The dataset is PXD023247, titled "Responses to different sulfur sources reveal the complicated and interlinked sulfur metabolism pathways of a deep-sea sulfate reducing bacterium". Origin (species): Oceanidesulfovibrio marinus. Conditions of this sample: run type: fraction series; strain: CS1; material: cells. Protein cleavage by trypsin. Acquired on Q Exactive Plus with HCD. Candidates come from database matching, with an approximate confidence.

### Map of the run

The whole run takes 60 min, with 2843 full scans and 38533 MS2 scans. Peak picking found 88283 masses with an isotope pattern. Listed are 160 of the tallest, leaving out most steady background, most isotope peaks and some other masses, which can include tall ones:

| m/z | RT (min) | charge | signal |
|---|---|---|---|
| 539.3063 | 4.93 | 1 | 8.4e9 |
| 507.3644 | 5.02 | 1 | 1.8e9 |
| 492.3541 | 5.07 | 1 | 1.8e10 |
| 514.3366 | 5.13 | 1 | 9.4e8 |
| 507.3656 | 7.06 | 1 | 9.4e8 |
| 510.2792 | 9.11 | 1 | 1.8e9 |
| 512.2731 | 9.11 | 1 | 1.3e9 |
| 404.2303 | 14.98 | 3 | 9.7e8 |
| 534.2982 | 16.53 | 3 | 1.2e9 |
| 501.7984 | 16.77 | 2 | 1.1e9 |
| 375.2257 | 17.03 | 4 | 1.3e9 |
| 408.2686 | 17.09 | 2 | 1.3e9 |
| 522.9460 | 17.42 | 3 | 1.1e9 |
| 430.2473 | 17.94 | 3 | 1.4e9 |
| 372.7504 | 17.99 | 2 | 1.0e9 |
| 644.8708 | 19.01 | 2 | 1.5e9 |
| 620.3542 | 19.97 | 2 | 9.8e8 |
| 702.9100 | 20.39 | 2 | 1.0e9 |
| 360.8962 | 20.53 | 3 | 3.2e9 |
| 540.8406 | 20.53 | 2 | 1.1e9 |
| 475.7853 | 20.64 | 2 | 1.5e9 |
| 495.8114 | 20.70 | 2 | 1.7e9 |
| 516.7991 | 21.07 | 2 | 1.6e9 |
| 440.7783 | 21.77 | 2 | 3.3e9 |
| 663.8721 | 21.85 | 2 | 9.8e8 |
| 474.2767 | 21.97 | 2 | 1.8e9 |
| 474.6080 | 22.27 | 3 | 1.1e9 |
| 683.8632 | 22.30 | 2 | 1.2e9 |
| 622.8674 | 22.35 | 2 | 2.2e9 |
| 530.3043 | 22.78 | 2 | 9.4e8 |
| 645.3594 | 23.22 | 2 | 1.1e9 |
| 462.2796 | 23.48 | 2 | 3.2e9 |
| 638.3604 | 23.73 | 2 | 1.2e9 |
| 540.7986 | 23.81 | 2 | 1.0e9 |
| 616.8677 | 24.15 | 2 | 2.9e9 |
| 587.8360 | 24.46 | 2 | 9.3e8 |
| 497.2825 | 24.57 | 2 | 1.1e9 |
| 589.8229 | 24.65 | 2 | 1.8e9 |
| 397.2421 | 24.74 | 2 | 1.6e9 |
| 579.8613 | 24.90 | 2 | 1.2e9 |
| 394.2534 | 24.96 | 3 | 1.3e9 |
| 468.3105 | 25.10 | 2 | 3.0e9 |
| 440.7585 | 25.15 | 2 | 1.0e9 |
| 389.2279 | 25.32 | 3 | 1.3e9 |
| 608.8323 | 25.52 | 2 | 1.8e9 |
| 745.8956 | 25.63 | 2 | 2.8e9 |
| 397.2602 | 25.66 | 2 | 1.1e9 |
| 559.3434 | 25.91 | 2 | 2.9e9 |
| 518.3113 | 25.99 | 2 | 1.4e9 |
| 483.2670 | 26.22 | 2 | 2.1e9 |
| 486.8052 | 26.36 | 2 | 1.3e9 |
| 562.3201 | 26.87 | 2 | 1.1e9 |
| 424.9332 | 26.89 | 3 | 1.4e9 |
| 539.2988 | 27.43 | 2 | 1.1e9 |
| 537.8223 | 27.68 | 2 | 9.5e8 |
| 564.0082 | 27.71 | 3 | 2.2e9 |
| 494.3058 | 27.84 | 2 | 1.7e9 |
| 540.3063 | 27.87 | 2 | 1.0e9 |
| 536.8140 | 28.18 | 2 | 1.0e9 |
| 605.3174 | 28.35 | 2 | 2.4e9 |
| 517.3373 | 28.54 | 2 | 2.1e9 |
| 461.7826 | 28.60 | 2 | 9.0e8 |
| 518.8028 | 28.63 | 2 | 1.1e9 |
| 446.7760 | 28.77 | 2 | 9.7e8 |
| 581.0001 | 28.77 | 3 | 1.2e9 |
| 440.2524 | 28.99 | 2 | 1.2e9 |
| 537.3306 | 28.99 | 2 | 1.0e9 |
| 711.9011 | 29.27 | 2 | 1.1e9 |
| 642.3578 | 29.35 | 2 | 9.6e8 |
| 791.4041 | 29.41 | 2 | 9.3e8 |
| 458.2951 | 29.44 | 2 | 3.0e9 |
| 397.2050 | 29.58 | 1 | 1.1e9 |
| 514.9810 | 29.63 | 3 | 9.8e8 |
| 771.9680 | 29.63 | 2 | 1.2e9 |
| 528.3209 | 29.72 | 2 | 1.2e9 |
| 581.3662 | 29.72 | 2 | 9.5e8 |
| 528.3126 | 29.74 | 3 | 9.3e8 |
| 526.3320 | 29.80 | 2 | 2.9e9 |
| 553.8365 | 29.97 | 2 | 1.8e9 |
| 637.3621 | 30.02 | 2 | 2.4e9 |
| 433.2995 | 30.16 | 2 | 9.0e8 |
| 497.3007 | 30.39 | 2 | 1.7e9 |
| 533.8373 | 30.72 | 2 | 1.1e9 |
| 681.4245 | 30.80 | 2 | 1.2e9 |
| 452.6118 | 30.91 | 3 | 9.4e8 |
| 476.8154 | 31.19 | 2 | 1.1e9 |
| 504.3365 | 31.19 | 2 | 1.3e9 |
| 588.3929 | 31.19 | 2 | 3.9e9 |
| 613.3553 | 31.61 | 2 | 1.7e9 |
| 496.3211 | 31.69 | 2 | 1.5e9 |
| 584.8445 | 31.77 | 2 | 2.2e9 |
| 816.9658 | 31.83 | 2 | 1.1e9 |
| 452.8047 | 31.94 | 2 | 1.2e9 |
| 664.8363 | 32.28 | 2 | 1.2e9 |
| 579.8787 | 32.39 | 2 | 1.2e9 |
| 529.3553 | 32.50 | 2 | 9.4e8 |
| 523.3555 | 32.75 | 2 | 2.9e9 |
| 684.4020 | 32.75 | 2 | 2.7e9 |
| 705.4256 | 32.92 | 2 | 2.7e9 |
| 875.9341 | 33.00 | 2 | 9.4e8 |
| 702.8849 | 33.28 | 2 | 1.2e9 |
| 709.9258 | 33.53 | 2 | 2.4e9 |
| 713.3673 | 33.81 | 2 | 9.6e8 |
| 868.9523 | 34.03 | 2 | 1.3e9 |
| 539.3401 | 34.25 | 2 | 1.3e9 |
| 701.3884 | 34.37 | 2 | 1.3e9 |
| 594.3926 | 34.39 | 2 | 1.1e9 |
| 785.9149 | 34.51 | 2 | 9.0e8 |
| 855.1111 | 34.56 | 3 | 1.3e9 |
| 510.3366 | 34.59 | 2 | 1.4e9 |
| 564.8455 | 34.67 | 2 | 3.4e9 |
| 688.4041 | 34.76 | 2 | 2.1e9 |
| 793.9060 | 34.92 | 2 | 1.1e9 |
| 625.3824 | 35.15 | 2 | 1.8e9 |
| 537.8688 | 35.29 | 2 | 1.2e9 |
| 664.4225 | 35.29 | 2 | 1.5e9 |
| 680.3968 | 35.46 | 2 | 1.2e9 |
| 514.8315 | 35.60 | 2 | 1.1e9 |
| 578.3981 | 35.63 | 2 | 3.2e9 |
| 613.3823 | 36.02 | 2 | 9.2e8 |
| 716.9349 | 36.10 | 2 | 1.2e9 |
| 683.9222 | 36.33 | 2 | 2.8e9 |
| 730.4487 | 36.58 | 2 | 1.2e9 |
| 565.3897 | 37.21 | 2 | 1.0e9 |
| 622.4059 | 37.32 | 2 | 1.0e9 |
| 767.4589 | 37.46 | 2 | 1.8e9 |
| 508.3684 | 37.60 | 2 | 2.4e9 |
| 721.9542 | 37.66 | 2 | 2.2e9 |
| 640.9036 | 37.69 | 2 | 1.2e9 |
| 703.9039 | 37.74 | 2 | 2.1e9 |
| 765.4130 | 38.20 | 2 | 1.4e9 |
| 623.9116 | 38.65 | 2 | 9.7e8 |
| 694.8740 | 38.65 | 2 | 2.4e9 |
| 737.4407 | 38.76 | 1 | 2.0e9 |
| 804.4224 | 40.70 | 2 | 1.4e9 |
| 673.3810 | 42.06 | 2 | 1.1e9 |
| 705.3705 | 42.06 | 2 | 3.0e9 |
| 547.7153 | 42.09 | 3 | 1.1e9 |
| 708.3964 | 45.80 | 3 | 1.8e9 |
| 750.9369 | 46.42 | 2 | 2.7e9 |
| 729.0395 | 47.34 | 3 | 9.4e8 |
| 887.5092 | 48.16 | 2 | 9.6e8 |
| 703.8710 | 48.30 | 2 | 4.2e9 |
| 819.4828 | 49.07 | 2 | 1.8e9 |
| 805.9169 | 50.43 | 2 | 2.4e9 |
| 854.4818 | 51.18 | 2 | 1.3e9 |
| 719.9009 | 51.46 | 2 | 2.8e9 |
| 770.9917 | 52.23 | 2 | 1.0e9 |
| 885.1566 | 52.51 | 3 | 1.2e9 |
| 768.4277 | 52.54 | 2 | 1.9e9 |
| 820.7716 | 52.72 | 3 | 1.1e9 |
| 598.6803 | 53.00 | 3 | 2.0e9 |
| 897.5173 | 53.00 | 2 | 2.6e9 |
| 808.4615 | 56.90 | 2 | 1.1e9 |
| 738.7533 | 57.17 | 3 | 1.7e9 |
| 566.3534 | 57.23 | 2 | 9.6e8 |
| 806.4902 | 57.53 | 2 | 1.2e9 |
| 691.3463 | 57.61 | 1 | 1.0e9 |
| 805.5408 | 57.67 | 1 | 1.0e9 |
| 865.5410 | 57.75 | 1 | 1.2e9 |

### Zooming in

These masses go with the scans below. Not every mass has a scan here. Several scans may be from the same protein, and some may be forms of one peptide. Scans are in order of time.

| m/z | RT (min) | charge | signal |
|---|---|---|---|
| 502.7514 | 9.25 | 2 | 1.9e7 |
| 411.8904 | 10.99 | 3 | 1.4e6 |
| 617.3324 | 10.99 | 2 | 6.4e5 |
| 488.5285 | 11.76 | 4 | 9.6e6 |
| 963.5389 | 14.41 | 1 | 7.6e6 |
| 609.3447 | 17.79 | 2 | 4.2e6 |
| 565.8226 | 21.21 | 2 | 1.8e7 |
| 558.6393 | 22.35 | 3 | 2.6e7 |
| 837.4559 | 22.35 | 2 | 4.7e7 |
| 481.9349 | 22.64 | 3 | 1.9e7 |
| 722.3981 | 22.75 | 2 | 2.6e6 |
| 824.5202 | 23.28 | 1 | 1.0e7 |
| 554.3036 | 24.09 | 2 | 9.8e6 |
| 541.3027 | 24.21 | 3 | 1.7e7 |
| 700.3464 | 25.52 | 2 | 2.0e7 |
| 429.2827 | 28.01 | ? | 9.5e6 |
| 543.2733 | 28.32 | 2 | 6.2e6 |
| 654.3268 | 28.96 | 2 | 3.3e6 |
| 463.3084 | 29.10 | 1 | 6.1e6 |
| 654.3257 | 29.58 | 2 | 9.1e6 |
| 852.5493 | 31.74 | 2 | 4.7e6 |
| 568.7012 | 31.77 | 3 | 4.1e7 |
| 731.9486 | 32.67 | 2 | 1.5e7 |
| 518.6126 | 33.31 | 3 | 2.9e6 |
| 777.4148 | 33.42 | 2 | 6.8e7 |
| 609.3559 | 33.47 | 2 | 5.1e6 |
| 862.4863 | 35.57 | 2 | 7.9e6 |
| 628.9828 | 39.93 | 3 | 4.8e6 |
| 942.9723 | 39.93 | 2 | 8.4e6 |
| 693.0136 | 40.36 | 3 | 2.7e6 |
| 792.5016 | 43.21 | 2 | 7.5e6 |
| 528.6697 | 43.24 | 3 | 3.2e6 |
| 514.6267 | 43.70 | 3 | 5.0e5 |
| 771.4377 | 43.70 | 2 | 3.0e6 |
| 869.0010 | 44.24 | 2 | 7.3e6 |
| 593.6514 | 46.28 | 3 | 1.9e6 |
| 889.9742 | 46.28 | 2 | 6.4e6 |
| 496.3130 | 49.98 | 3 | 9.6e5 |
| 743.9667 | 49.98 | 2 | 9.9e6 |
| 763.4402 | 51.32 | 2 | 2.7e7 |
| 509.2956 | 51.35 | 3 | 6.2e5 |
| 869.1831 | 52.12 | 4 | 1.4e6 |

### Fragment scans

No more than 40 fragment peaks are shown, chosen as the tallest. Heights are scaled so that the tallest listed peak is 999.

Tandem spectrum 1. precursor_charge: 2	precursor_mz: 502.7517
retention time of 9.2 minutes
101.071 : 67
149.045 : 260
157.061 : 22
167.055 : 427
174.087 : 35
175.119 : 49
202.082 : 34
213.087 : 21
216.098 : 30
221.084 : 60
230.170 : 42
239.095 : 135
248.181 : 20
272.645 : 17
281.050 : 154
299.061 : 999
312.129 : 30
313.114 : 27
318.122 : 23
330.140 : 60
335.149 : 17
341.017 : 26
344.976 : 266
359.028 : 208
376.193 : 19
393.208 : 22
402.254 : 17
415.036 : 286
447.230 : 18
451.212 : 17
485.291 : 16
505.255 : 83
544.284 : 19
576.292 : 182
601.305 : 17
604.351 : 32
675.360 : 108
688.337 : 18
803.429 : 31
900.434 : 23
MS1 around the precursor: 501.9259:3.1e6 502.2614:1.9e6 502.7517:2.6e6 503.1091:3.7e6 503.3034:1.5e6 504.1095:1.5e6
Interpreted peaks:
y5 576.292
y6 675.360
y4 505.255
immonium Q 101.071
b3 330.140
y1 175.119
a2 174.087
b2 202.082
b3-H2O 312.129
b3-NH3 313.114
y2-NH3 318.122
y2 335.149
Potential peptides:
  NSQVAGLC(cam)R | confident
Protein: 2-isopropylmalate synthase (leuA, A0A6P1ZK87)

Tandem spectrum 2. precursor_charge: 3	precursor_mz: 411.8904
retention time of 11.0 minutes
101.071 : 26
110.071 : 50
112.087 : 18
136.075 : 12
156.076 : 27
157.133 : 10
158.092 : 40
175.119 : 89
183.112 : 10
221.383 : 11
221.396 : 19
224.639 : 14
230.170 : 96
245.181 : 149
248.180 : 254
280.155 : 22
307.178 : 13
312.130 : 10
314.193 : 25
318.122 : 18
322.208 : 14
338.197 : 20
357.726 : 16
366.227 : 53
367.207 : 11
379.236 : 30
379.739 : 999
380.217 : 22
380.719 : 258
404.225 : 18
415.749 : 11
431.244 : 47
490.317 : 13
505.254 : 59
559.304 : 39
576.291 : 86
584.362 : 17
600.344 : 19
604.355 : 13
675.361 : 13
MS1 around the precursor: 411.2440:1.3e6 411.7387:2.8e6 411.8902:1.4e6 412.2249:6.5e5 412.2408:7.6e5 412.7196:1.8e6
Relative to scan 1, the neutral mass is about 229.16 Da heavier. The peaks in common include that scan's y1, y4, y5 and y6. Shifted by that mass: that scan's b2 to 431.244, b3 to 559.304.
Interpreted peaks:
whole tag 230.170
y1 175.119
y5 576.291
y4 505.254
b2 431.244
y1-NH3 158.092
b3 559.304
immonium Q 101.071
immonium R-NH3 112.087
y2-NH3 318.122
y6 675.361
Potential peptides:
  (tmt)-NSQVAGLC(cam)R | fairly confident
Protein: 2-isopropylmalate synthase (leuA, A0A6P1ZK87)

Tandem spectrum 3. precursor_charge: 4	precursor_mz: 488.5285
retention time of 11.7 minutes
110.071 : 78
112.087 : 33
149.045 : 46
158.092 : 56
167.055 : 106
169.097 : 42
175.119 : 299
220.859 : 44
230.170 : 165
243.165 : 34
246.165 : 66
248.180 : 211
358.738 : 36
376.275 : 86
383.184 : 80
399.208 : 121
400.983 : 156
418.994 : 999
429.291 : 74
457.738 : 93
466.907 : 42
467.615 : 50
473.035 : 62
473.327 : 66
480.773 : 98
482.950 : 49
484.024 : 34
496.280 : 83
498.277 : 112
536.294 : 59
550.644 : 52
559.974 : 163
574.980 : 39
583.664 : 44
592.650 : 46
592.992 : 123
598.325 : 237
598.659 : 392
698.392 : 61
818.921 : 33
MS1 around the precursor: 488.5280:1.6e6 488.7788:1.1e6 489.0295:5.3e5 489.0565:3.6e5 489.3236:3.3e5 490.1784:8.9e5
Interpreted peaks:
y1 175.119
whole tag 230.170
b8+++ 559.974
b9+++ 592.992
b4++ 480.773
y6++ 496.280
b7+++ 536.294
y1-NH3 158.092
b6+++ 482.950
b2++ 358.738
parent-H2O++++ 484.024
immonium R-NH3 112.087
Potential peptides:
  (tmt)-K(tmt)EEDK(tmt)EC(cam)AVR | leaning
Protein: 2-isopropylmalate synthase (leuA, A0A6P1ZK87), if the peptide is right

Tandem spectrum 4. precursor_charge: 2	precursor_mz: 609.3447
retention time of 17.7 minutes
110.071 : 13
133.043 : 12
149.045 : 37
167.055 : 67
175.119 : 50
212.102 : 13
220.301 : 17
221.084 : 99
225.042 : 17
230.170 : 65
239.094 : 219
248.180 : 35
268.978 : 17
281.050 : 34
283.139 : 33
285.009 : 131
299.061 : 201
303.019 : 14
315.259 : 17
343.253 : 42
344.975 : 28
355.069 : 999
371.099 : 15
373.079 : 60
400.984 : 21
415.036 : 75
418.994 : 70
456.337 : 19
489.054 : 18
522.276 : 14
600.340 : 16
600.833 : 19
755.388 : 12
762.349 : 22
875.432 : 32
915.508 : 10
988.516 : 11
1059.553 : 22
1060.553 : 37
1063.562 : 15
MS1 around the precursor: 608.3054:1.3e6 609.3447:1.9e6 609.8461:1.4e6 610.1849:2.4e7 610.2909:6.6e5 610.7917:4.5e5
Interpreted peaks:
whole tag 230.170
y1 175.119
b1 343.253
y8 875.432
y7 762.349
b2 456.337
parent-NH3++ 600.833
a1 315.259
parent-H2O++ 600.340
b7 915.508
Potential peptides:
  (tmt)-LLSNSGNQR | fairly confident
Protein: histidine kinase (E8L03_08455, A0ABX6NEC5)

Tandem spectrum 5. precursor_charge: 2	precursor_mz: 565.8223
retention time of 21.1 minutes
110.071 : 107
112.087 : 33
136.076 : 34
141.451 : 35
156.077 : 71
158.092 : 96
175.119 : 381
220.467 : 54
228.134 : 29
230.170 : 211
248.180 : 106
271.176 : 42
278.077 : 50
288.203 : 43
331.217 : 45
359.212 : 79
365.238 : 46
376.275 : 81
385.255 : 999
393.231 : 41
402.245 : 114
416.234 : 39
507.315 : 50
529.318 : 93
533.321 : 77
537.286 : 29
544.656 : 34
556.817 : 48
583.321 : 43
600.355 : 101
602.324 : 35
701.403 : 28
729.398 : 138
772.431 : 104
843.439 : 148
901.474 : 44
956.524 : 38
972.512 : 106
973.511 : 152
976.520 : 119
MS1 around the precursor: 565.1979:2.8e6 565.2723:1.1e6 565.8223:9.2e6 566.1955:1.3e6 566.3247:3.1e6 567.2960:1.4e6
Interpreted peaks:
y1 175.119
whole tag 230.170
b6 843.439
b5 729.398
y3 402.245
y7 772.431
b4 600.355
y1-NH3 158.092
b3 529.318
b1 359.212
parent-H2O++ 556.817
a1 331.217
y2 288.203
y2-NH3 271.176
b2 416.234
b7 956.524
y5 602.324
immonium R-NH3 112.087
a5 701.403
Potential peptides:
  (tmt)-EGIAENLR | confident
Protein: Phosphate uptake regulator PhoU (DQK91_12530, A0A6P1ZI39)

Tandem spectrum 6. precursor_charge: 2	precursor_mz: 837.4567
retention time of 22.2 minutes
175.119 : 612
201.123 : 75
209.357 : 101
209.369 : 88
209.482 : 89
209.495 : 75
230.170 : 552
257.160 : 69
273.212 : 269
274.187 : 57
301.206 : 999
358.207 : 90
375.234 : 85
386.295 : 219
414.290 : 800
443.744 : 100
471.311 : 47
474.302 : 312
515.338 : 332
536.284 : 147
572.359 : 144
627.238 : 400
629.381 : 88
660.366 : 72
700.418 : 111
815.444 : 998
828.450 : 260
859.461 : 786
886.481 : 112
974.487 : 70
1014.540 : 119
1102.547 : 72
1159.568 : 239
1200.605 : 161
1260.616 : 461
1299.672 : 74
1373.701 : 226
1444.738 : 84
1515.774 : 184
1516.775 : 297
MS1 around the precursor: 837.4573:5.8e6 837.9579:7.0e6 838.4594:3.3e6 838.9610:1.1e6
Interpreted peaks:
b1 301.206
b7 815.444
b2 414.290
y8 859.461
y1 175.119
whole tag 230.170
y13 1260.616
b3 515.338
y4 474.302
a1 273.212
parent-H2O++ 828.450
y12 1159.568
y14 1373.701
a2 386.295
b11 1200.605
b4 572.359
b9 1014.540
b8 886.481
b6 700.418
y3-NH3 358.207
b5 629.381
y3 375.234
int VT 201.123
b12 1299.672
y6 660.366
y11 1102.547
y9 974.487
y2-NH3 257.160
y2 274.187
Potential peptides:
  (tmt)-AITGGADAQGEVTVR | confident
Protein: 2-isopropylmalate synthase (leuA, A0A6P1ZK87)

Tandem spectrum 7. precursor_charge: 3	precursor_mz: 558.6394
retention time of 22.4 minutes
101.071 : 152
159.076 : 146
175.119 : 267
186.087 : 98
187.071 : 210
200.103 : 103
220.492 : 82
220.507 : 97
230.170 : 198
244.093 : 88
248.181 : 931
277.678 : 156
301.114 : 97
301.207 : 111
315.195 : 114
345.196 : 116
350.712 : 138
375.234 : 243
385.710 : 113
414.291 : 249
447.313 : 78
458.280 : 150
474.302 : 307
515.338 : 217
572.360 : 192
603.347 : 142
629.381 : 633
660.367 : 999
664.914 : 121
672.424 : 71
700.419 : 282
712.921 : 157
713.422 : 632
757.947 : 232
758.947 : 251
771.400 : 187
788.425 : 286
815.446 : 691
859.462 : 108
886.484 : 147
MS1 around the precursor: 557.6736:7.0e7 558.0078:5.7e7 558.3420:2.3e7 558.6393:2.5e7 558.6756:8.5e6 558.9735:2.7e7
Same neutral mass as scan 6, at another charge and at about the same time. Recurring here: scan 6's b6, b7, b8, y1, y3, y4, y6 and y8.
Interpreted peaks:
y6 660.367
b7 815.446
b5 629.381
y4 474.302
y7 788.425
b6 700.419
y1 175.119
b2 414.291
y3 375.234
b3 515.338
int AD 187.071
whole tag 230.170
b4 572.360
y7-NH3 771.400
immonium Q 101.071
b8 886.484
int TG 159.076
y5 603.347
y7-H2O++ 385.710
b1 301.207
y8 859.462
int AQ 200.103
int QG 186.087
int GGAD 301.114
int GAD 244.093
a6 672.424
Potential peptides:
  (tmt)-AITGGADAQGEVTVR | confident
Protein: 2-isopropylmalate synthase (leuA, A0A6P1ZK87)

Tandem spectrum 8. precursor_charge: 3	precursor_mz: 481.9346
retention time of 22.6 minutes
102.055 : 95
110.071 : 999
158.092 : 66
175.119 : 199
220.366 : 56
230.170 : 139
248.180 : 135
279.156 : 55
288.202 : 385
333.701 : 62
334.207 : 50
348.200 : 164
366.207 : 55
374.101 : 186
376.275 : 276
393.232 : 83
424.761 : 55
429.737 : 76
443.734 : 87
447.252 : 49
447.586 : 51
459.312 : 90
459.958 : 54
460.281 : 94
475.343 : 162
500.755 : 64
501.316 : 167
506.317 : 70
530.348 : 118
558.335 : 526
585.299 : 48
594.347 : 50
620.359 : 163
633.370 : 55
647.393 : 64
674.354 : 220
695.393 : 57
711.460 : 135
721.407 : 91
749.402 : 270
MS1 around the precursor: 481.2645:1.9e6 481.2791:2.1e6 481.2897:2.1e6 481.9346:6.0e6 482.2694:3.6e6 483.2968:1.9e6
Interpreted peaks:
immonium H 110.071
y6 558.335
b4 749.402
y1 175.119
y5 501.316
y7++ 348.200
b3 620.359
whole tag 230.170
immonium E 102.055
a4 721.407
b5++ 443.734
b1 393.232
b2 506.317
y1-NH3 158.092
b7++ 500.755
y7 695.393
Potential peptides:
  (tmt)-YLNEHGGVLGR | confident
Protein: Leucine-binding protein domain-containing protein (E8L03_19235, A0ABX6NLC4)

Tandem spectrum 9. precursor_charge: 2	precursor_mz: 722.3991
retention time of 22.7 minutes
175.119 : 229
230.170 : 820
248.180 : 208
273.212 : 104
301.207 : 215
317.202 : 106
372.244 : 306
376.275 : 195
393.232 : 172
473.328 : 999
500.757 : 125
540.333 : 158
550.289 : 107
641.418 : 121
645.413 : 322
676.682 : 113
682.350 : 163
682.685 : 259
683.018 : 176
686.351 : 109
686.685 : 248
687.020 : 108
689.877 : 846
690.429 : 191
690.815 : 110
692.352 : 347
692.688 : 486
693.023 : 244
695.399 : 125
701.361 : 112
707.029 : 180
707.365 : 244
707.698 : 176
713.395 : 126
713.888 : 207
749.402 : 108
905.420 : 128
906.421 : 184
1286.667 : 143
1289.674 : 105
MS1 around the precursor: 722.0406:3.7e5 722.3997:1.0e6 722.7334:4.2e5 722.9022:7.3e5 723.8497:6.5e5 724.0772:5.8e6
The same neutral mass as scan 8, in a different charge state and at about the same time. Shared peaks include that scan's b1, b4, b7++, y1 and y7.
Interpreted peaks:
whole tag 230.170
y1 175.119
parent-NH3++ 713.888
b1 393.232
parent-H2O++ 713.395
b7++ 500.757
y7 695.399
b4 749.402
b8++ 550.289
Potential peptides:
  (tmt)-YLNEHGGVLGR | leaning
Protein: Leucine-binding protein domain-containing protein (E8L03_19235, A0ABX6NLC4), if the peptide is right

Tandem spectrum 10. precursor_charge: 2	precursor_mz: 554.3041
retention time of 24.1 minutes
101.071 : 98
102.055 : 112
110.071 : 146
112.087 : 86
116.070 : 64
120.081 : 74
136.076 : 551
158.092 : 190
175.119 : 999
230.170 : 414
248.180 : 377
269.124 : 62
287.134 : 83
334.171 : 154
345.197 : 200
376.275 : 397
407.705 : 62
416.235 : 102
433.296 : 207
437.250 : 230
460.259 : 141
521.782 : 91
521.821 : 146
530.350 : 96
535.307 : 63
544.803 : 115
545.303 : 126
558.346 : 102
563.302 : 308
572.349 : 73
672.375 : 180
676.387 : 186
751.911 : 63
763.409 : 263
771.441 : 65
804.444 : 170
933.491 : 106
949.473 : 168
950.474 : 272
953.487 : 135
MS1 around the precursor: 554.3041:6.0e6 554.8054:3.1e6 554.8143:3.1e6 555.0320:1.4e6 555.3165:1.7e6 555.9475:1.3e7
Interpreted peaks:
y1 175.119
whole tag 230.170
b3 563.302
y6 763.409
b1 345.197
y1-NH3 158.092
b4 676.387
b5 804.444
y4 545.303
immonium E 102.055
b6 933.491
b2 416.235
immonium Q 101.071
immonium R-NH3 112.087
y2-NH3 287.134
immonium F 120.081
a3 535.307
Potential peptides:
  (tmt)-DAFLQER | confident
Protein: histidine kinase (E8L03_08455, A0ABX6NEC5)

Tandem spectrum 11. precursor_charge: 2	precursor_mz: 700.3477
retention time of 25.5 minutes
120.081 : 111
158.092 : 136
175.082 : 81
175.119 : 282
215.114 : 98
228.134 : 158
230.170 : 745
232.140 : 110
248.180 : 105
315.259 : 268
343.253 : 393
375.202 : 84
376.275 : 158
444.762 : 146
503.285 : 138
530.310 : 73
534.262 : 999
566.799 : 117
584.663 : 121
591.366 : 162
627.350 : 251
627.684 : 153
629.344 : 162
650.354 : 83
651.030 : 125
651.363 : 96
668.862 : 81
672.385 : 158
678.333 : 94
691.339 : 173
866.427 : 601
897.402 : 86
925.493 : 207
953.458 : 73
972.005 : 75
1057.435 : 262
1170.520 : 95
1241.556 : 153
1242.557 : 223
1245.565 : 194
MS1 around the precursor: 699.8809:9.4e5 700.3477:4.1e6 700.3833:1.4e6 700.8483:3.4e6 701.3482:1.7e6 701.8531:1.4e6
Interpreted peaks:
y5 534.262
whole tag 230.170
b5 866.427
b1 343.253
y1 175.119
a1 315.259
y9 1057.435
parent-H2O++ 691.339
b2 503.285
y1-NH3 158.092
immonium F 120.081
y2 232.140
y2-NH3 215.114
y8 897.402
b3 650.354
b6 953.458
Potential peptides:
  (tmt)-IC(cam)FTDSSQGR | confident
Protein: Leucine-binding protein domain-containing protein (E8L03_19235, A0ABX6NLC4)

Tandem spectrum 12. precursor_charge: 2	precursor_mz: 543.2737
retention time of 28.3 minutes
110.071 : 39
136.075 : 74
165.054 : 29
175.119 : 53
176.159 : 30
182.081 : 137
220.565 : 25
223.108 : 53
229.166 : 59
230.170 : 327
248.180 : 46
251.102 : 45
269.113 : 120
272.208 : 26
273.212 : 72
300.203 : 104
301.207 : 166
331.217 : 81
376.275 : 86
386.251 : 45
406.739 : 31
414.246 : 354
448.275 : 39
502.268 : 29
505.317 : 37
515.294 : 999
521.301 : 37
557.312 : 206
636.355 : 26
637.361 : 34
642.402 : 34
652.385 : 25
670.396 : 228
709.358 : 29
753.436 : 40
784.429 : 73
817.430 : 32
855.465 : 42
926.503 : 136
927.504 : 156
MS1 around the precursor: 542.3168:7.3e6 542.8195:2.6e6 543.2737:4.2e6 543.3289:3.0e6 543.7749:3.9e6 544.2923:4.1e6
Interpreted peaks:
whole tag 230.170
b4 670.396
b3 557.312
y1 182.081
y2 269.113
b1 331.217
immonium Y 136.075
y2-H2O 251.102
b5-CH4SO 753.436
a4 642.402
b5 817.430
b4-H2O 652.385
Potential peptides:
  (tmt)-TPELM(ox)SY | confident
Protein: 2-isopropylmalate synthase (leuA, A0A6P1ZK87)

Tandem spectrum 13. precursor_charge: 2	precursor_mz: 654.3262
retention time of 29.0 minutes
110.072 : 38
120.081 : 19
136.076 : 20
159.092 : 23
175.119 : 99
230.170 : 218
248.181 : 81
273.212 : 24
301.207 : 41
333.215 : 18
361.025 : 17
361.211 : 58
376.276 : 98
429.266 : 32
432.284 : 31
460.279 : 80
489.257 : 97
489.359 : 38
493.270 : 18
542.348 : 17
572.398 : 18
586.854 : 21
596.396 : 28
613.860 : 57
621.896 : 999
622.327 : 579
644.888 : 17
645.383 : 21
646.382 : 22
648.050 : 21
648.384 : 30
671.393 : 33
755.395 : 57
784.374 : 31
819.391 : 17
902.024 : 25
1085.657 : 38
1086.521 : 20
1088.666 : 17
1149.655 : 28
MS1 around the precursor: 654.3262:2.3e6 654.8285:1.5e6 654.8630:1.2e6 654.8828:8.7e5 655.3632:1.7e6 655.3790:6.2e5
Interpreted peaks:
parent-CH4SO++ 622.327
whole tag 230.170
y1 175.119
y3 489.257
b2 460.279
b1 361.211
b5-CH4SO 755.395
y6-CH4SO 784.374
a2 432.284
immonium W 159.092
a1 333.215
b5 819.391
Potential peptides:
  (tmt)-MVPM(ox)DWQR | fairly confident
Protein: Cytidine deaminase (DQK91_14575, A0A6P1ZG99)

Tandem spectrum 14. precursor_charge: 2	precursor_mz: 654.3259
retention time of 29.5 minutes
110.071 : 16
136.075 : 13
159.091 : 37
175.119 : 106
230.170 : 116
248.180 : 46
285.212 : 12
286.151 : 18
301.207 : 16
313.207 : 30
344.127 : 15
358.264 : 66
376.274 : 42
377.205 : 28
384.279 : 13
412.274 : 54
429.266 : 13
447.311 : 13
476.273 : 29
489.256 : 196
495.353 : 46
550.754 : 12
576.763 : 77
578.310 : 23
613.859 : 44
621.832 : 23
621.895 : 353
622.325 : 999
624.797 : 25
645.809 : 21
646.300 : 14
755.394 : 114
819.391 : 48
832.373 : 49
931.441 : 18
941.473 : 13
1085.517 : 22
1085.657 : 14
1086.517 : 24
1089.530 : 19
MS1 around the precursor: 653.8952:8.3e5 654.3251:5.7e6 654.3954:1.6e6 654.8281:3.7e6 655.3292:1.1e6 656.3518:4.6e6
The same precursor as scan 13. A modification may sit on another residue here, which would move the fragments between the two sites. Shared peaks include that scan's b5, y1 and y3.
Interpreted peaks:
parent-CH4SO++ 622.325
y3 489.256
whole tag 230.170
b5-CH4SO 755.394
y1 175.119
b2-CH4SO 412.274
y6 832.373
b5 819.391
immonium W 159.091
b2 476.273
b1 377.205
parent-NH3++ 645.809
y7 931.441
y2-NH3 286.151
b6-CH4SO 941.473
Potential peptides:
  (tmt)-M(ox)VPMDWQR | confident
Protein: Cytidine deaminase (DQK91_14575, A0A6P1ZG99)

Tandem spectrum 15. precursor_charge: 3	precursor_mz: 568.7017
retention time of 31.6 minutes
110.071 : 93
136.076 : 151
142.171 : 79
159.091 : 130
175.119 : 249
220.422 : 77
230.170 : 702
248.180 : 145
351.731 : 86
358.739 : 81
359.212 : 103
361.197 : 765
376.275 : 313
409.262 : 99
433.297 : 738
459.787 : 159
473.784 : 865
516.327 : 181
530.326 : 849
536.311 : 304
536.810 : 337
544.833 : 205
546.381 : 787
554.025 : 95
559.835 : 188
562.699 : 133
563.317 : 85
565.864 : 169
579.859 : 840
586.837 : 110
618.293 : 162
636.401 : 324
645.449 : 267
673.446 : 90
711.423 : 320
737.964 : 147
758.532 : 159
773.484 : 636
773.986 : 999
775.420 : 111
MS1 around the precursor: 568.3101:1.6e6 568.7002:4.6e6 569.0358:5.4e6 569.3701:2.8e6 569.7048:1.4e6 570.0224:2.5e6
Interpreted peaks:
b4++ 473.784
b5++ 530.326
b6++ 579.859
y3 546.381
y2 433.297
whole tag 230.170
b7++ 636.401
y1 376.275
y4 645.449
y5 758.532
parent-H2O+++ 562.699
b1 359.212
b3++ 409.262
y8++ 673.446
b2++ 358.739
Potential peptides:
  (tmt)-EK(tmt)TELVLGK(tmt) | confident
Protein: 2-isopropylmalate synthase (leuA, A0A6P1ZK87)

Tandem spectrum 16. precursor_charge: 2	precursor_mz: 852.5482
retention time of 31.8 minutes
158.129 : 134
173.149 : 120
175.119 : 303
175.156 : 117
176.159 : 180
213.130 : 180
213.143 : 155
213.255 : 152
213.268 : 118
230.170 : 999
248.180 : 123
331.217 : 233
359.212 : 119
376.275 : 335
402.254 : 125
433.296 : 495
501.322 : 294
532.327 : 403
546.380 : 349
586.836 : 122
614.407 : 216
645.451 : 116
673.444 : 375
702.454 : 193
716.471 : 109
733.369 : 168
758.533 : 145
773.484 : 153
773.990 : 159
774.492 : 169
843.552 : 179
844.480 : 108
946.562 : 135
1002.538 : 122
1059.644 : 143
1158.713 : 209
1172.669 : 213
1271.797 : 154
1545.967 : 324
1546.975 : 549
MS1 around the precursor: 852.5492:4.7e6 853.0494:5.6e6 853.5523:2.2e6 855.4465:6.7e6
The same neutral mass as scan 15, at another charge and at about the same time. The peaks in common include that scan's b1, y1, y2, y3, y4, y5 and y8++.
Interpreted peaks:
whole tag 230.170
y2 433.296
y8++ 673.444
y3 546.380
y1 376.275
a1 331.217
b6 1158.713
b7 1271.797
y5 758.533
b5 1059.644
b4 946.562
b1 359.212
y4 645.451
b2 716.471
Potential peptides:
  (tmt)-EK(tmt)TELVLGK(tmt) | confident
Protein: 2-isopropylmalate synthase (leuA, A0A6P1ZK87)

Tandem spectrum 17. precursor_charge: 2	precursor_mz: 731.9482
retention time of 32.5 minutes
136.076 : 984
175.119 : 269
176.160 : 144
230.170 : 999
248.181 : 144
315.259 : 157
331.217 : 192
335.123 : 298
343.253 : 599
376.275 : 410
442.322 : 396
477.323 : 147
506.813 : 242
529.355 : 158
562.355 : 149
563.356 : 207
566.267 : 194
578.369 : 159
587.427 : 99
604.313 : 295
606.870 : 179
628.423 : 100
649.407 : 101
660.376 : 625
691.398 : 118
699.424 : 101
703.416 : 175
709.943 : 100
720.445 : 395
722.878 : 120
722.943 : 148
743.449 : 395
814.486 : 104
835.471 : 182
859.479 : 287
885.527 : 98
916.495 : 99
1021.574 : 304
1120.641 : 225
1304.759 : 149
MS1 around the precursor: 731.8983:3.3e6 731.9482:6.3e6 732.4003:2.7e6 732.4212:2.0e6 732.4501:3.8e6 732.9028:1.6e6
Interpreted peaks:
whole tag 230.170
b1 343.253
y1 376.275
b2 442.322
y5 720.445
b5 743.449
y8 1021.574
y9 1120.641
y6 835.471
y5-NH3 703.416
y3 578.369
b3 529.355
a1 315.259
parent-H2O++ 722.943
y2 477.323
b6 814.486
y4 649.407
b4 628.423
b7 885.527
Potential peptides:
  (tmt)-LVSVDAATTK(tmt) | confident
Protein: Ribonuclease II (DQK91_04835, A0A6P1ZNT8)

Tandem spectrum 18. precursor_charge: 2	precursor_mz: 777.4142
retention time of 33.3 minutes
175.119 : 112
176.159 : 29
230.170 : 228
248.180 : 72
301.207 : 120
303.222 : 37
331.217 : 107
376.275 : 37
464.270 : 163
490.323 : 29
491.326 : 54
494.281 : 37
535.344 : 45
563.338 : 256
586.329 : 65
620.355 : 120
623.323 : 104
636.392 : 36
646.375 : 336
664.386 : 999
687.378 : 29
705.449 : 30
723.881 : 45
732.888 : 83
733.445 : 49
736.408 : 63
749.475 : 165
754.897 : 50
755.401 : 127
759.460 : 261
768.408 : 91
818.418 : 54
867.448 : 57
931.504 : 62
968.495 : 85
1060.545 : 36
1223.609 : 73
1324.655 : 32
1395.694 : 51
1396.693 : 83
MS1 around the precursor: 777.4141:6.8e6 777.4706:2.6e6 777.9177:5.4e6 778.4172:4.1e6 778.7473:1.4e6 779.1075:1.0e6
Interpreted peaks:
whole tag 230.170
y1 175.119
b1 331.217
b3 623.323
parent-H2O++ 768.408
b6 968.495
b9 1223.609
y6 586.329
b4 736.408
y9 931.504
b5 867.448
y8 818.418
a1 303.222
b2 494.281
y10 1060.545
y7 687.378
Potential peptides:
  (tmt)-TYEIMTPASVGR | confident
Protein: 2-isopropylmalate synthase (leuA, A0A6P1ZK87)

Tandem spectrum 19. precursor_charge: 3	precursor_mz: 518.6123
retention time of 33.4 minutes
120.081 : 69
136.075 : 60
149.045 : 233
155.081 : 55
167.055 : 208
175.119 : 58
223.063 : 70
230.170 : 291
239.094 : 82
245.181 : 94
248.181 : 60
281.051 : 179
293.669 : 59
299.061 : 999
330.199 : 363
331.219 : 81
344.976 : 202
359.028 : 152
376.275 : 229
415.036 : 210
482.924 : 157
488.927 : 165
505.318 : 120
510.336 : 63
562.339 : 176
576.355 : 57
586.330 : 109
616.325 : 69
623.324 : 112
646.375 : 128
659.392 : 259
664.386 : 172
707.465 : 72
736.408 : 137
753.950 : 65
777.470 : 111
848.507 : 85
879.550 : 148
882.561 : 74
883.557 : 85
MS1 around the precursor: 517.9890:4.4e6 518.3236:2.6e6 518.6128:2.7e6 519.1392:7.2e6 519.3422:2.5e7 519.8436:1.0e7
The same neutral mass as scan 18, in a different charge state and at about the same time. The peaks in common include scan 18's b1, b3, b4, y1 and y6.
Interpreted peaks:
whole tag 230.170
b4 736.408
b3 623.324
y6 586.330
b1 331.219
immonium Y 136.075
y6++ 293.669
y1 175.119
Potential peptides:
  (tmt)-TYEIMTPASVGR | fairly confident
Protein: 2-isopropylmalate synthase (leuA, A0A6P1ZK87)

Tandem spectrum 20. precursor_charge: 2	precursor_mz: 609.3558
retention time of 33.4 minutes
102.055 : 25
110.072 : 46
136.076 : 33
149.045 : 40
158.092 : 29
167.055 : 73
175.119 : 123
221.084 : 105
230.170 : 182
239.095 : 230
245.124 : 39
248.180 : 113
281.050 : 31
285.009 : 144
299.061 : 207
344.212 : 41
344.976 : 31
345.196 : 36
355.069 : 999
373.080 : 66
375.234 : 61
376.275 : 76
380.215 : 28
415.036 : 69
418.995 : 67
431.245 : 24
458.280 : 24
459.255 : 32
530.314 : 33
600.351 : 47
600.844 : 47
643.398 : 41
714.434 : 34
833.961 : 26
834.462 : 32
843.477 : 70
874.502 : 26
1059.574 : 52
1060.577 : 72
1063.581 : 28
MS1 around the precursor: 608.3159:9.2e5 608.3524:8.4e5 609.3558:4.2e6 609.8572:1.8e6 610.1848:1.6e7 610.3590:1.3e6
Interpreted peaks:
whole tag 230.170
y1 175.119
b6 843.477
y3 375.234
parent-H2O++ 600.351
parent-NH3++ 600.844
b1 344.212
b4 643.398
y2-NH3 245.124
b5 714.434
b3 530.314
y1-NH3 158.092
y8 874.502
immonium E 102.055
b2 431.245
Potential peptides:
  (tmt)-NSVLAELSR | confident
Protein: histidine kinase (E8L03_08455, A0ABX6NEC5)

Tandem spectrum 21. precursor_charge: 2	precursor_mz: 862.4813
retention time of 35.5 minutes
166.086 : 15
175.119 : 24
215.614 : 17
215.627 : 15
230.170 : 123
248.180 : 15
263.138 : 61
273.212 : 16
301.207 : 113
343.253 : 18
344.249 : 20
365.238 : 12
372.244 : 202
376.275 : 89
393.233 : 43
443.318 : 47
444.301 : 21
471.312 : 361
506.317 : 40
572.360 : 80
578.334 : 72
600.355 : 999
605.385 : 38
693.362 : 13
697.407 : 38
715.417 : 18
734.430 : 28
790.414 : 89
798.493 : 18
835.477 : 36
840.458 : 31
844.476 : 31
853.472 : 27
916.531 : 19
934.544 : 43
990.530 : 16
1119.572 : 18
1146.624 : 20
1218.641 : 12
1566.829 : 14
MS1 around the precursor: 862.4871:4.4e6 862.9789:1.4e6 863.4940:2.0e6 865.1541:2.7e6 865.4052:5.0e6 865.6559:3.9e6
Interpreted peaks:
whole tag 230.170
y5 790.414
y1 376.275
y3 578.334
b1 393.233
b6 934.544
b2 506.317
b3 605.385
b5 835.477
b4 734.430
parent-H2O++ 853.472
b8 1146.624
b6-H2O 916.531
y8 1119.572
y7 990.530
y4 693.362
a1 365.238
y9 1218.641
Potential peptides:
  (tmt)-YLVETVPN(deam)SDK(tmt) | confident
Protein: 2-isopropylmalate synthase (leuA, A0A6P1ZK87)

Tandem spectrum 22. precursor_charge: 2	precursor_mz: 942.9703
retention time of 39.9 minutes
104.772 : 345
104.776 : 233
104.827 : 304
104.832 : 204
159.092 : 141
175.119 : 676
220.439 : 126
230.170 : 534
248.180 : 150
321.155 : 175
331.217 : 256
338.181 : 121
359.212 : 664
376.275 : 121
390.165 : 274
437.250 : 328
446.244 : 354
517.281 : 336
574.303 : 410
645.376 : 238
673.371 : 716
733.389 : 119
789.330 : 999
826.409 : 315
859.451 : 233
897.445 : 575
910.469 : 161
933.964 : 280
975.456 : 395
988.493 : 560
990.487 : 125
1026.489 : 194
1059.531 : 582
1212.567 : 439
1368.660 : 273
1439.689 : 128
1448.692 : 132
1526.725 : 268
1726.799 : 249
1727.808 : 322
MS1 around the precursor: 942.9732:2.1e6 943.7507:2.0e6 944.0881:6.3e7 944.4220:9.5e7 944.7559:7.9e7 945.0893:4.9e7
Interpreted peaks:
b5 673.371
y1 175.119
b1 359.212
b8 1059.531
y7 897.445
b7 988.493
whole tag 230.170
y9 1212.567
b4 574.303
b2 446.244
b3 517.281
y3 437.250
y6 826.409
parent-H2O++ 933.964
int PYE 390.165
y11 1368.660
y13 1526.725
a1 331.217
a5 645.376
b6 859.451
y8 1026.489
y2-NH3 321.155
immonium W 159.092
b11 1448.692
y12 1439.689
y2 338.181
Potential peptides:
  (tmt)-ESAGVWEAPYEVYR | confident
Protein: Ribonuclease II (DQK91_04835, A0A6P1ZNT8)

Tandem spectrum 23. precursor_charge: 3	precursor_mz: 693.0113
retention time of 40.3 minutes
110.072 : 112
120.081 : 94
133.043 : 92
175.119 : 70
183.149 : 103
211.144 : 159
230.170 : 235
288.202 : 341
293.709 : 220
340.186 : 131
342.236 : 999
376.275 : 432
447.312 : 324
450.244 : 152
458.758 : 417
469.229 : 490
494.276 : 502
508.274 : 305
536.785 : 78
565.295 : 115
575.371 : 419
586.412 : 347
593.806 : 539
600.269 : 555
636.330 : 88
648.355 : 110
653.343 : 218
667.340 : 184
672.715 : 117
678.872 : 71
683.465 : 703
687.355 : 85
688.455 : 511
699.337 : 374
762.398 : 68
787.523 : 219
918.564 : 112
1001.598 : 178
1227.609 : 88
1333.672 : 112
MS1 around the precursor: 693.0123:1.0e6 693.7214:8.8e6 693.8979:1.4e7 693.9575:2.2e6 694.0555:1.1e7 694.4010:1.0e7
Interpreted peaks:
y2 288.202
whole tag 230.170
immonium H 110.072
immonium F 120.081
immonium C(cam) 133.043
y5 687.355
y1 175.119
Potential peptides:
  (tmt)-IESGGTC(cam)LEDVHFDLR | tentative
Protein: histidine kinase (E8L03_08455, A0ABX6NEC5), if the peptide is right

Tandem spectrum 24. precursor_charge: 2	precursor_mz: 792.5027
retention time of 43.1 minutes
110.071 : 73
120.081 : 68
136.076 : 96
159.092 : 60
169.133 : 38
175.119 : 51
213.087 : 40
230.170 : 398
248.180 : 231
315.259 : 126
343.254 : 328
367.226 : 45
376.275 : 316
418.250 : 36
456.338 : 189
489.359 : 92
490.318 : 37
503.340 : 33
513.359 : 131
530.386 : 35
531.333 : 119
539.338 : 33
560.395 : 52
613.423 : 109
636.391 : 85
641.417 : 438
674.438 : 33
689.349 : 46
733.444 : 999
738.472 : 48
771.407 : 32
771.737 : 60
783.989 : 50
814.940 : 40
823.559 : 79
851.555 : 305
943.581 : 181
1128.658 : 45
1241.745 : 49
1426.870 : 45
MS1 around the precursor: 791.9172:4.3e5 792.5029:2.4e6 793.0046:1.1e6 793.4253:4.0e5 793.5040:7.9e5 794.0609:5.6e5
Interpreted peaks:
y4 733.444
b4 641.417
whole tag 230.170
b1 343.254
y1 376.275
b6 851.555
b2 456.338
y6 943.581
b3 513.359
a1 315.259
a4 613.423
immonium Y 136.076
y3 636.391
a6 823.559
parent-NH3++ 783.989
y9 1241.745
b5 738.472
y8 1128.658
y2 539.338
Potential peptides:
  (tmt)-IIGQPIPPYK(tmt) | confident
Protein: 2-isopropylmalate synthase (leuA, A0A6P1ZK87)

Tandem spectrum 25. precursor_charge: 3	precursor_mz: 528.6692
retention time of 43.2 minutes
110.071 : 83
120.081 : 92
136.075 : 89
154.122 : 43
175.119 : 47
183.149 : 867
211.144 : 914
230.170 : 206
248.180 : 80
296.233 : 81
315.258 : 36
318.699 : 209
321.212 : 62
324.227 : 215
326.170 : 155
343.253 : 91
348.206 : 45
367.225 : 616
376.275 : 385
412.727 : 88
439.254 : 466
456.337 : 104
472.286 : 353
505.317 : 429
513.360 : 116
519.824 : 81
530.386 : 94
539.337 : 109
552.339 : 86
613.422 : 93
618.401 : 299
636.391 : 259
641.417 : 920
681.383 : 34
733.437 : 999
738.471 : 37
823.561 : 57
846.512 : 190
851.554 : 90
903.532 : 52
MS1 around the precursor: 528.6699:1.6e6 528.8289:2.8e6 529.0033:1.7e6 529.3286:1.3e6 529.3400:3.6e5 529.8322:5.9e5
The same neutral mass as scan 24, at another charge and at about the same time. Shared peaks include scan 24's b3, b4, b5, b6, y1, y2, y3 and y4.
Interpreted peaks:
y4 733.437
b4 641.417
int PI 211.144
int PI-CO 183.149
y4++ 367.225
y1 376.275
y3 636.391
y3++ 318.699
whole tag 230.170
b3 513.360
y2 539.337
b2 456.337
a4 613.422
b1 343.253
b6 851.554
immonium Y 136.075
a6 823.561
b5 738.471
a1 315.258
Potential peptides:
  (tmt)-IIGQPIPPYK(tmt) | confident
Protein: 2-isopropylmalate synthase (leuA, A0A6P1ZK87)

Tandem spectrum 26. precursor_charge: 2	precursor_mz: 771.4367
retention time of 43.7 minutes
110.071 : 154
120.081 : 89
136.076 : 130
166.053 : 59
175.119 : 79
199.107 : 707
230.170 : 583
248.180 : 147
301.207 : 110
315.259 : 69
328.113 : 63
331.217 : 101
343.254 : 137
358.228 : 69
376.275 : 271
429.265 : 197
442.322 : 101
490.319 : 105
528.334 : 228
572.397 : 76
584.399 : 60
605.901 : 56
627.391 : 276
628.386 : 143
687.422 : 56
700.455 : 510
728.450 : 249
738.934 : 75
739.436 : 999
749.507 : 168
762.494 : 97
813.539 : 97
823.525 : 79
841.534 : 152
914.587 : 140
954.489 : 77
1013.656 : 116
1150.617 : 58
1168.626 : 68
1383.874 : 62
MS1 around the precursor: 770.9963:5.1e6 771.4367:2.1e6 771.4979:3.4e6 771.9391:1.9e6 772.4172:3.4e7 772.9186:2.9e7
Interpreted peaks:
parent-CH4SO++ 739.436
whole tag 230.170
y1 376.275
b1 343.254
b2 442.322
immonium F 120.081
y3-CH4SO 572.397
a1 315.259
y4-CH4SO 687.422
Potential peptides:
  (tmt)-IVSFDDM(ox)LK(tmt) | fairly confident
Protein: Phosphate uptake regulator PhoU (DQK91_12530, A0A6P1ZI39)
Probable co-eluting peptide: (tmt)-AGAVVTLPLNK(tmt) (2+), giving b2 358.228, b3 429.265, y2 490.319, b4 528.334, y4 700.455, b6 728.450, y5 813.539, b7 841.534, y6 914.587, y7 1013.656

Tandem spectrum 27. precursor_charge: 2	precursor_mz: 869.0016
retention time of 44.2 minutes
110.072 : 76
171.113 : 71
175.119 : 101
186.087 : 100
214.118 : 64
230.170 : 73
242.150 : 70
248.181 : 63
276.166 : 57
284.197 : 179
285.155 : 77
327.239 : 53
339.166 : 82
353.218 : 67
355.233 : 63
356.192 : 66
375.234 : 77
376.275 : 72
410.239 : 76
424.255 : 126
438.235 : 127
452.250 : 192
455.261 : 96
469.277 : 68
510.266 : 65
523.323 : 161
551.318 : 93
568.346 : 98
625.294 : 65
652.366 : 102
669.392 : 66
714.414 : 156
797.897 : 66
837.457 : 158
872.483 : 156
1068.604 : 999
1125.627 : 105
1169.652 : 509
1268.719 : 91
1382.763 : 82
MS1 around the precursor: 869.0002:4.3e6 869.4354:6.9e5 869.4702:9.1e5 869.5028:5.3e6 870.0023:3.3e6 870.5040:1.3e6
Interpreted peaks:
y10 1068.604
y11 1169.652
b5-NH3 452.250
b3 284.197
y8 872.483
y6 714.414
b7-NH3 652.366
y1 175.119
int AN 186.087
b6 568.346
b6-NH3 551.318
y12 1268.719
y13 1382.763
y3 375.234
int ANV 285.155
b2 171.113
int GLA 242.150
b5 469.277
int GLAN 356.192
b7 669.392
int NV 214.118
b4 355.233
y2 276.166
a4 327.239
Potential peptides:
  LGLANVTPVGTPLEVTR | confident
Protein: Cytidine deaminase (DQK91_14575, A0A6P1ZG99)

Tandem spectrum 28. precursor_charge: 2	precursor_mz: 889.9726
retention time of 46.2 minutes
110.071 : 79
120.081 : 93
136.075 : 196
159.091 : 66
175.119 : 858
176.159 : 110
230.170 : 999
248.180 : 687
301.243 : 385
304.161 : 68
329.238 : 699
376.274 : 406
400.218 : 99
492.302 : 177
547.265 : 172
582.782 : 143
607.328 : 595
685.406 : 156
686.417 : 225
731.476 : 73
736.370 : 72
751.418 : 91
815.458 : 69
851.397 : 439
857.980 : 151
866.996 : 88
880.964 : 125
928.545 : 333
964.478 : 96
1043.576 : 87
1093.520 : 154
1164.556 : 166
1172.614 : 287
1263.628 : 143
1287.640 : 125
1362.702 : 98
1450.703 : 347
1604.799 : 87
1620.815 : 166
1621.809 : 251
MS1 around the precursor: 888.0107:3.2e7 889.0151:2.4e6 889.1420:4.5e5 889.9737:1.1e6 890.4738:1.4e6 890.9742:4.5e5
Interpreted peaks:
whole tag 230.170
y1 175.119
b1 329.238
b3 607.328
b5 851.397
a1 301.243
y12 1450.703
y8 928.545
y10 1172.614
y6 686.417
immonium Y 136.075
b2 492.302
b8 1164.556
b7 1093.520
b9 1263.628
y11 1287.640
parent-H2O++ 880.964
y3-NH3 400.218
b10 1362.702
b6 964.478
y9 1043.576
b4 736.370
y7 815.458
y2 304.161
Potential peptides:
  (tmt)-VYDEDIEAVVLER | confident
Protein: 2-isopropylmalate synthase (leuA, A0A6P1ZK87)

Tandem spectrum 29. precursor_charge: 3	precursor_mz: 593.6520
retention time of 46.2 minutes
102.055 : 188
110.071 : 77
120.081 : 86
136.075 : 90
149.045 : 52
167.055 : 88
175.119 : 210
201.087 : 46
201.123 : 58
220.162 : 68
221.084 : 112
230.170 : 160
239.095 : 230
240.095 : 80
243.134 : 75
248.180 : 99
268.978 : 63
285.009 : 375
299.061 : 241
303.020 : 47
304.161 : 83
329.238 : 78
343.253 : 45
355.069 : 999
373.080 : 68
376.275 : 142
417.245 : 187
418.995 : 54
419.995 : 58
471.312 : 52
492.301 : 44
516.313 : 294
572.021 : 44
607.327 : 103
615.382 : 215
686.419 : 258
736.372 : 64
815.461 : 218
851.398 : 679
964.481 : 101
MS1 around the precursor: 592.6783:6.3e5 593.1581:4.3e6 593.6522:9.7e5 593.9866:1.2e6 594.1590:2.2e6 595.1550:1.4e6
Same neutral mass as scan 28, at another charge and at about the same time. Shared peaks include that scan's b3, b4, b5, b6, y1, y2, y6 and y7.
Interpreted peaks:
b5 851.398
y4 516.313
y6 686.419
y7 815.461
y5 615.382
y1 175.119
immonium E 102.055
y3 417.245
whole tag 230.170
b3 607.327
b6 964.481
immonium Y 136.075
y2 304.161
b1 329.238
int IE 243.134
b4 736.372
int EA 201.087
b2 492.301
Potential peptides:
  (tmt)-VYDEDIEAVVLER | confident
Protein: 2-isopropylmalate synthase (leuA, A0A6P1ZK87)

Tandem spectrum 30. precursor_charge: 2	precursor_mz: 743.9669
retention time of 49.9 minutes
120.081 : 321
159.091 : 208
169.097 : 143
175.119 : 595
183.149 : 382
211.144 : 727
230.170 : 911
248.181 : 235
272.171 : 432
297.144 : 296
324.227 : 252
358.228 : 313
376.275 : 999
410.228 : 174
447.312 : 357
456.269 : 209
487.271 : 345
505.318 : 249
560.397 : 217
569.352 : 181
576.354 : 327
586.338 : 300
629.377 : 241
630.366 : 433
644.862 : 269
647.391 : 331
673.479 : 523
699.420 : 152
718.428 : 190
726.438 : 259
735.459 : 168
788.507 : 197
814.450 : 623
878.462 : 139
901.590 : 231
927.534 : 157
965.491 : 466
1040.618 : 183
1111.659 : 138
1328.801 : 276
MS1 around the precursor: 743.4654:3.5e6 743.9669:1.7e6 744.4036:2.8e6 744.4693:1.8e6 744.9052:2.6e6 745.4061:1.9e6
Interpreted peaks:
y1 376.275
whole tag 230.170
b5 814.450
y4 673.479
y2 447.312
b2 487.271
b1 358.228
b3 586.338
y6 901.590
y3 560.397
y5 788.507
b7 1040.618
b6 927.534
b4 699.420
b8 1111.659
Potential peptides:
  (tmt)-QEVLDLLAK(tmt) | confident
Protein: Ribonuclease II (DQK91_04835, A0A6P1ZNT8)

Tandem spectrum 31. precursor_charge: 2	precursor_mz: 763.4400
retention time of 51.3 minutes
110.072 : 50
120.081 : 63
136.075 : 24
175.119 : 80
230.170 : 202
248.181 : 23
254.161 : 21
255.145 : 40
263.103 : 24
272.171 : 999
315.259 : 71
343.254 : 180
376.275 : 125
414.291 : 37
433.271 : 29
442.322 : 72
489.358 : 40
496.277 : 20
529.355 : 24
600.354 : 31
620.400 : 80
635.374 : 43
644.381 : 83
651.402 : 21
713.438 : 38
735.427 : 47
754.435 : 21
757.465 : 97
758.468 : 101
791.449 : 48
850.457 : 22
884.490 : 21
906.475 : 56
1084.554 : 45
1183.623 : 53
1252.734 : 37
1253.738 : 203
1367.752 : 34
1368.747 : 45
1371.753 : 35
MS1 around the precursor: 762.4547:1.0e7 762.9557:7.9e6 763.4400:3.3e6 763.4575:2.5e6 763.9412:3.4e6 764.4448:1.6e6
Relative to scan 26, this peptide measures about 15.99 Da lighter. Shared peaks include scan 26's b1, b2 and y1.
Interpreted peaks:
whole tag 230.170
b1 343.254
y1 376.275
y3 620.400
b2 442.322
a1 315.259
immonium F 120.081
b6 906.475
y8 1183.623
b5 791.449
y4 735.427
y7 1084.554
y2 489.358
b3 529.355
y5 850.457
parent-H2O++ 754.435
Potential peptides:
  (tmt)-IVSFDDMLK(tmt) | confident
Protein: Phosphate uptake regulator PhoU (DQK91_12530, A0A6P1ZI39)

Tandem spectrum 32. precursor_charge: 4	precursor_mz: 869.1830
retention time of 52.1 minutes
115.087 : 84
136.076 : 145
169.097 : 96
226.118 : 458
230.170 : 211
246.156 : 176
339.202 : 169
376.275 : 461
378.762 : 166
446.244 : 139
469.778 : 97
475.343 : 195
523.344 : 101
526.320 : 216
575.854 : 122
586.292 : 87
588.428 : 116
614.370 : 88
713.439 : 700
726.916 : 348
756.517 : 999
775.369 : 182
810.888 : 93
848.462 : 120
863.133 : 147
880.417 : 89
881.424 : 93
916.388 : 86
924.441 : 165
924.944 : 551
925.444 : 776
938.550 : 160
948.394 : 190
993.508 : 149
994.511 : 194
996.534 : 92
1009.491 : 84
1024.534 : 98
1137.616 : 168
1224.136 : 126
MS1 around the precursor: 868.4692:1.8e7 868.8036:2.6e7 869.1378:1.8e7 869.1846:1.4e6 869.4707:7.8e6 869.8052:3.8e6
Interpreted peaks:
b5 713.439
whole tag 230.170
y17++ 948.394
y2 246.156
b7 938.550
b4 614.370
y5 586.292
Potential peptides:
  (tmt)-IVDGVPQLVESVLPQDDAHSPEEGM(ox)PQDAR | tentative
Protein: Leucine-binding protein domain-containing protein (E8L03_19235, A0ABX6NLC4), if the peptide is right

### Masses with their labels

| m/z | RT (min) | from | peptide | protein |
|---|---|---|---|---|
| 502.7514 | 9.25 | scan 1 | NSQVAGLC(cam)R | leuA |
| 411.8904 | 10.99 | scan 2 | (tmt)-NSQVAGLC(cam)R | leuA |
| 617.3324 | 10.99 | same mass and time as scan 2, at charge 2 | (tmt)-NSQVAGLC(cam)R | leuA |
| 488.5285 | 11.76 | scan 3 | (tmt)-K(tmt)EEDK(tmt)EC(cam)AVR (uncertain) | leuA, if the peptide is right |
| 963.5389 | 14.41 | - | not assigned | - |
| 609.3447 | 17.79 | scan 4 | (tmt)-LLSNSGNQR | histidine kinase (A0ABX6NEC5) |
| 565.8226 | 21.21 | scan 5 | (tmt)-EGIAENLR | Phosphate uptake regulator PhoU (A0A6P1ZI39) |
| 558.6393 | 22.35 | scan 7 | (tmt)-AITGGADAQGEVTVR | leuA |
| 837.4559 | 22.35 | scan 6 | (tmt)-AITGGADAQGEVTVR | leuA |
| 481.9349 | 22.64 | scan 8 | (tmt)-YLNEHGGVLGR | Leucine-binding protein domain-containing protein (A0ABX6NLC4) |
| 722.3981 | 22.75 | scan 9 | (tmt)-YLNEHGGVLGR (uncertain) | Leucine-binding protein domain-containing protein (A0ABX6NLC4), if the peptide is right |
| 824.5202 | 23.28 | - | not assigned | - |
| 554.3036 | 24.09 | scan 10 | (tmt)-DAFLQER | histidine kinase (A0ABX6NEC5) |
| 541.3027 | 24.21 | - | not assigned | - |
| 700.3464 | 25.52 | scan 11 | (tmt)-IC(cam)FTDSSQGR | Leucine-binding protein domain-containing protein (A0ABX6NLC4) |
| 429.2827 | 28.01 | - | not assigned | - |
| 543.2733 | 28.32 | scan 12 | (tmt)-TPELM(ox)SY | leuA |
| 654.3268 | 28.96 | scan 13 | (tmt)-MVPM(ox)DWQR | Cytidine deaminase (A0A6P1ZG99) |
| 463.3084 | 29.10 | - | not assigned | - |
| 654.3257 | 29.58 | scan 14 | (tmt)-M(ox)VPMDWQR | Cytidine deaminase (A0A6P1ZG99) |
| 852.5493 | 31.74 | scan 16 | (tmt)-EK(tmt)TELVLGK(tmt) | leuA |
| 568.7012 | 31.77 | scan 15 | (tmt)-EK(tmt)TELVLGK(tmt) | leuA |
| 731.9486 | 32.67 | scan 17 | (tmt)-LVSVDAATTK(tmt) | Ribonuclease II (A0A6P1ZNT8) |
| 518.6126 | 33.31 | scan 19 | (tmt)-TYEIMTPASVGR | leuA |
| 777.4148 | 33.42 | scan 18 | (tmt)-TYEIMTPASVGR | leuA |
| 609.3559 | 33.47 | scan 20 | (tmt)-NSVLAELSR | histidine kinase (A0ABX6NEC5) |
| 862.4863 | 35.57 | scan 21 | (tmt)-YLVETVPN(deam)SDK(tmt) | leuA |
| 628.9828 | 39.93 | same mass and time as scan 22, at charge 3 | (tmt)-ESAGVWEAPYEVYR | Ribonuclease II (A0A6P1ZNT8) |
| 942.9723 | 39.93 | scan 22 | (tmt)-ESAGVWEAPYEVYR | Ribonuclease II (A0A6P1ZNT8) |
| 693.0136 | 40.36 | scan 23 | (tmt)-IESGGTC(cam)LEDVHFDLR (uncertain) | histidine kinase (A0ABX6NEC5), if the peptide is right |
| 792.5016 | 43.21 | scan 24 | (tmt)-IIGQPIPPYK(tmt) | leuA |
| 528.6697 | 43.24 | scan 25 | (tmt)-IIGQPIPPYK(tmt) | leuA |
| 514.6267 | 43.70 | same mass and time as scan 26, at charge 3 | (tmt)-IVSFDDM(ox)LK(tmt) | Phosphate uptake regulator PhoU (A0A6P1ZI39) |
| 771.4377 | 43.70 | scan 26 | (tmt)-IVSFDDM(ox)LK(tmt) | Phosphate uptake regulator PhoU (A0A6P1ZI39) |
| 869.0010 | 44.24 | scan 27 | LGLANVTPVGTPLEVTR | Cytidine deaminase (A0A6P1ZG99) |
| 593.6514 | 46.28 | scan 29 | (tmt)-VYDEDIEAVVLER | leuA |
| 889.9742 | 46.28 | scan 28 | (tmt)-VYDEDIEAVVLER | leuA |
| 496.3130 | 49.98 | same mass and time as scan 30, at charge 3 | (tmt)-QEVLDLLAK(tmt) | Ribonuclease II (A0A6P1ZNT8) |
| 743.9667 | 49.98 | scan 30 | (tmt)-QEVLDLLAK(tmt) | Ribonuclease II (A0A6P1ZNT8) |
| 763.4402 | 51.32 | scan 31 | (tmt)-IVSFDDMLK(tmt) | Phosphate uptake regulator PhoU (A0A6P1ZI39) |
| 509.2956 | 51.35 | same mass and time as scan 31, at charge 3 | (tmt)-IVSFDDMLK(tmt) | Phosphate uptake regulator PhoU (A0A6P1ZI39) |
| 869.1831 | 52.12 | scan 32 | (tmt)-IVDGVPQLVESVLPQDDAHSPEEGM(ox)PQDAR (uncertain) | Leucine-binding protein domain-containing protein (A0ABX6NLC4), if the peptide is right |

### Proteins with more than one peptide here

- Scans 1, 2, 6, 7, 12, 15, 16, 18, 19, 21, 24, 25, 28 and 29: 8 peptides of 2-isopropylmalate synthase (leuA, A0A6P1ZK87). These scans cover residues 67-75, 186-196, 276-285, 310-330, 370-382, 441-447 and 451-465 of its 509 residues. Scan 3 may belong here too.
- Scans 4, 10 and 20: 3 peptides of histidine kinase (E8L03_08455, A0ABX6NEC5). These scans cover residues 139-147, 314-322 and 985-991 of its 997 residues. Scan 23 may belong here too.
- Scans 5, 26 and 31: 2 peptides of Phosphate uptake regulator PhoU (DQK91_12530, A0A6P1ZI39). These scans cover residues 11-18 and 405-413 of its 568 residues.
- Scans 8 and 11: 2 peptides of Leucine-binding protein domain-containing protein (E8L03_19235, A0ABX6NLC4). These scans cover residues 103-113 and 187-196 of its 437 residues. Scans 9 and 32 may belong here too.
- Scans 13, 14 and 27: 2 peptides of Cytidine deaminase (DQK91_14575, A0A6P1ZG99). These scans cover residues 76-83 and 197-213 of its 391 residues.
- Scans 17, 22 and 30: 3 peptides of Ribonuclease II (DQK91_04835, A0A6P1ZNT8). These scans cover residues 68-76, 307-316 and 530-543 of its 713 residues.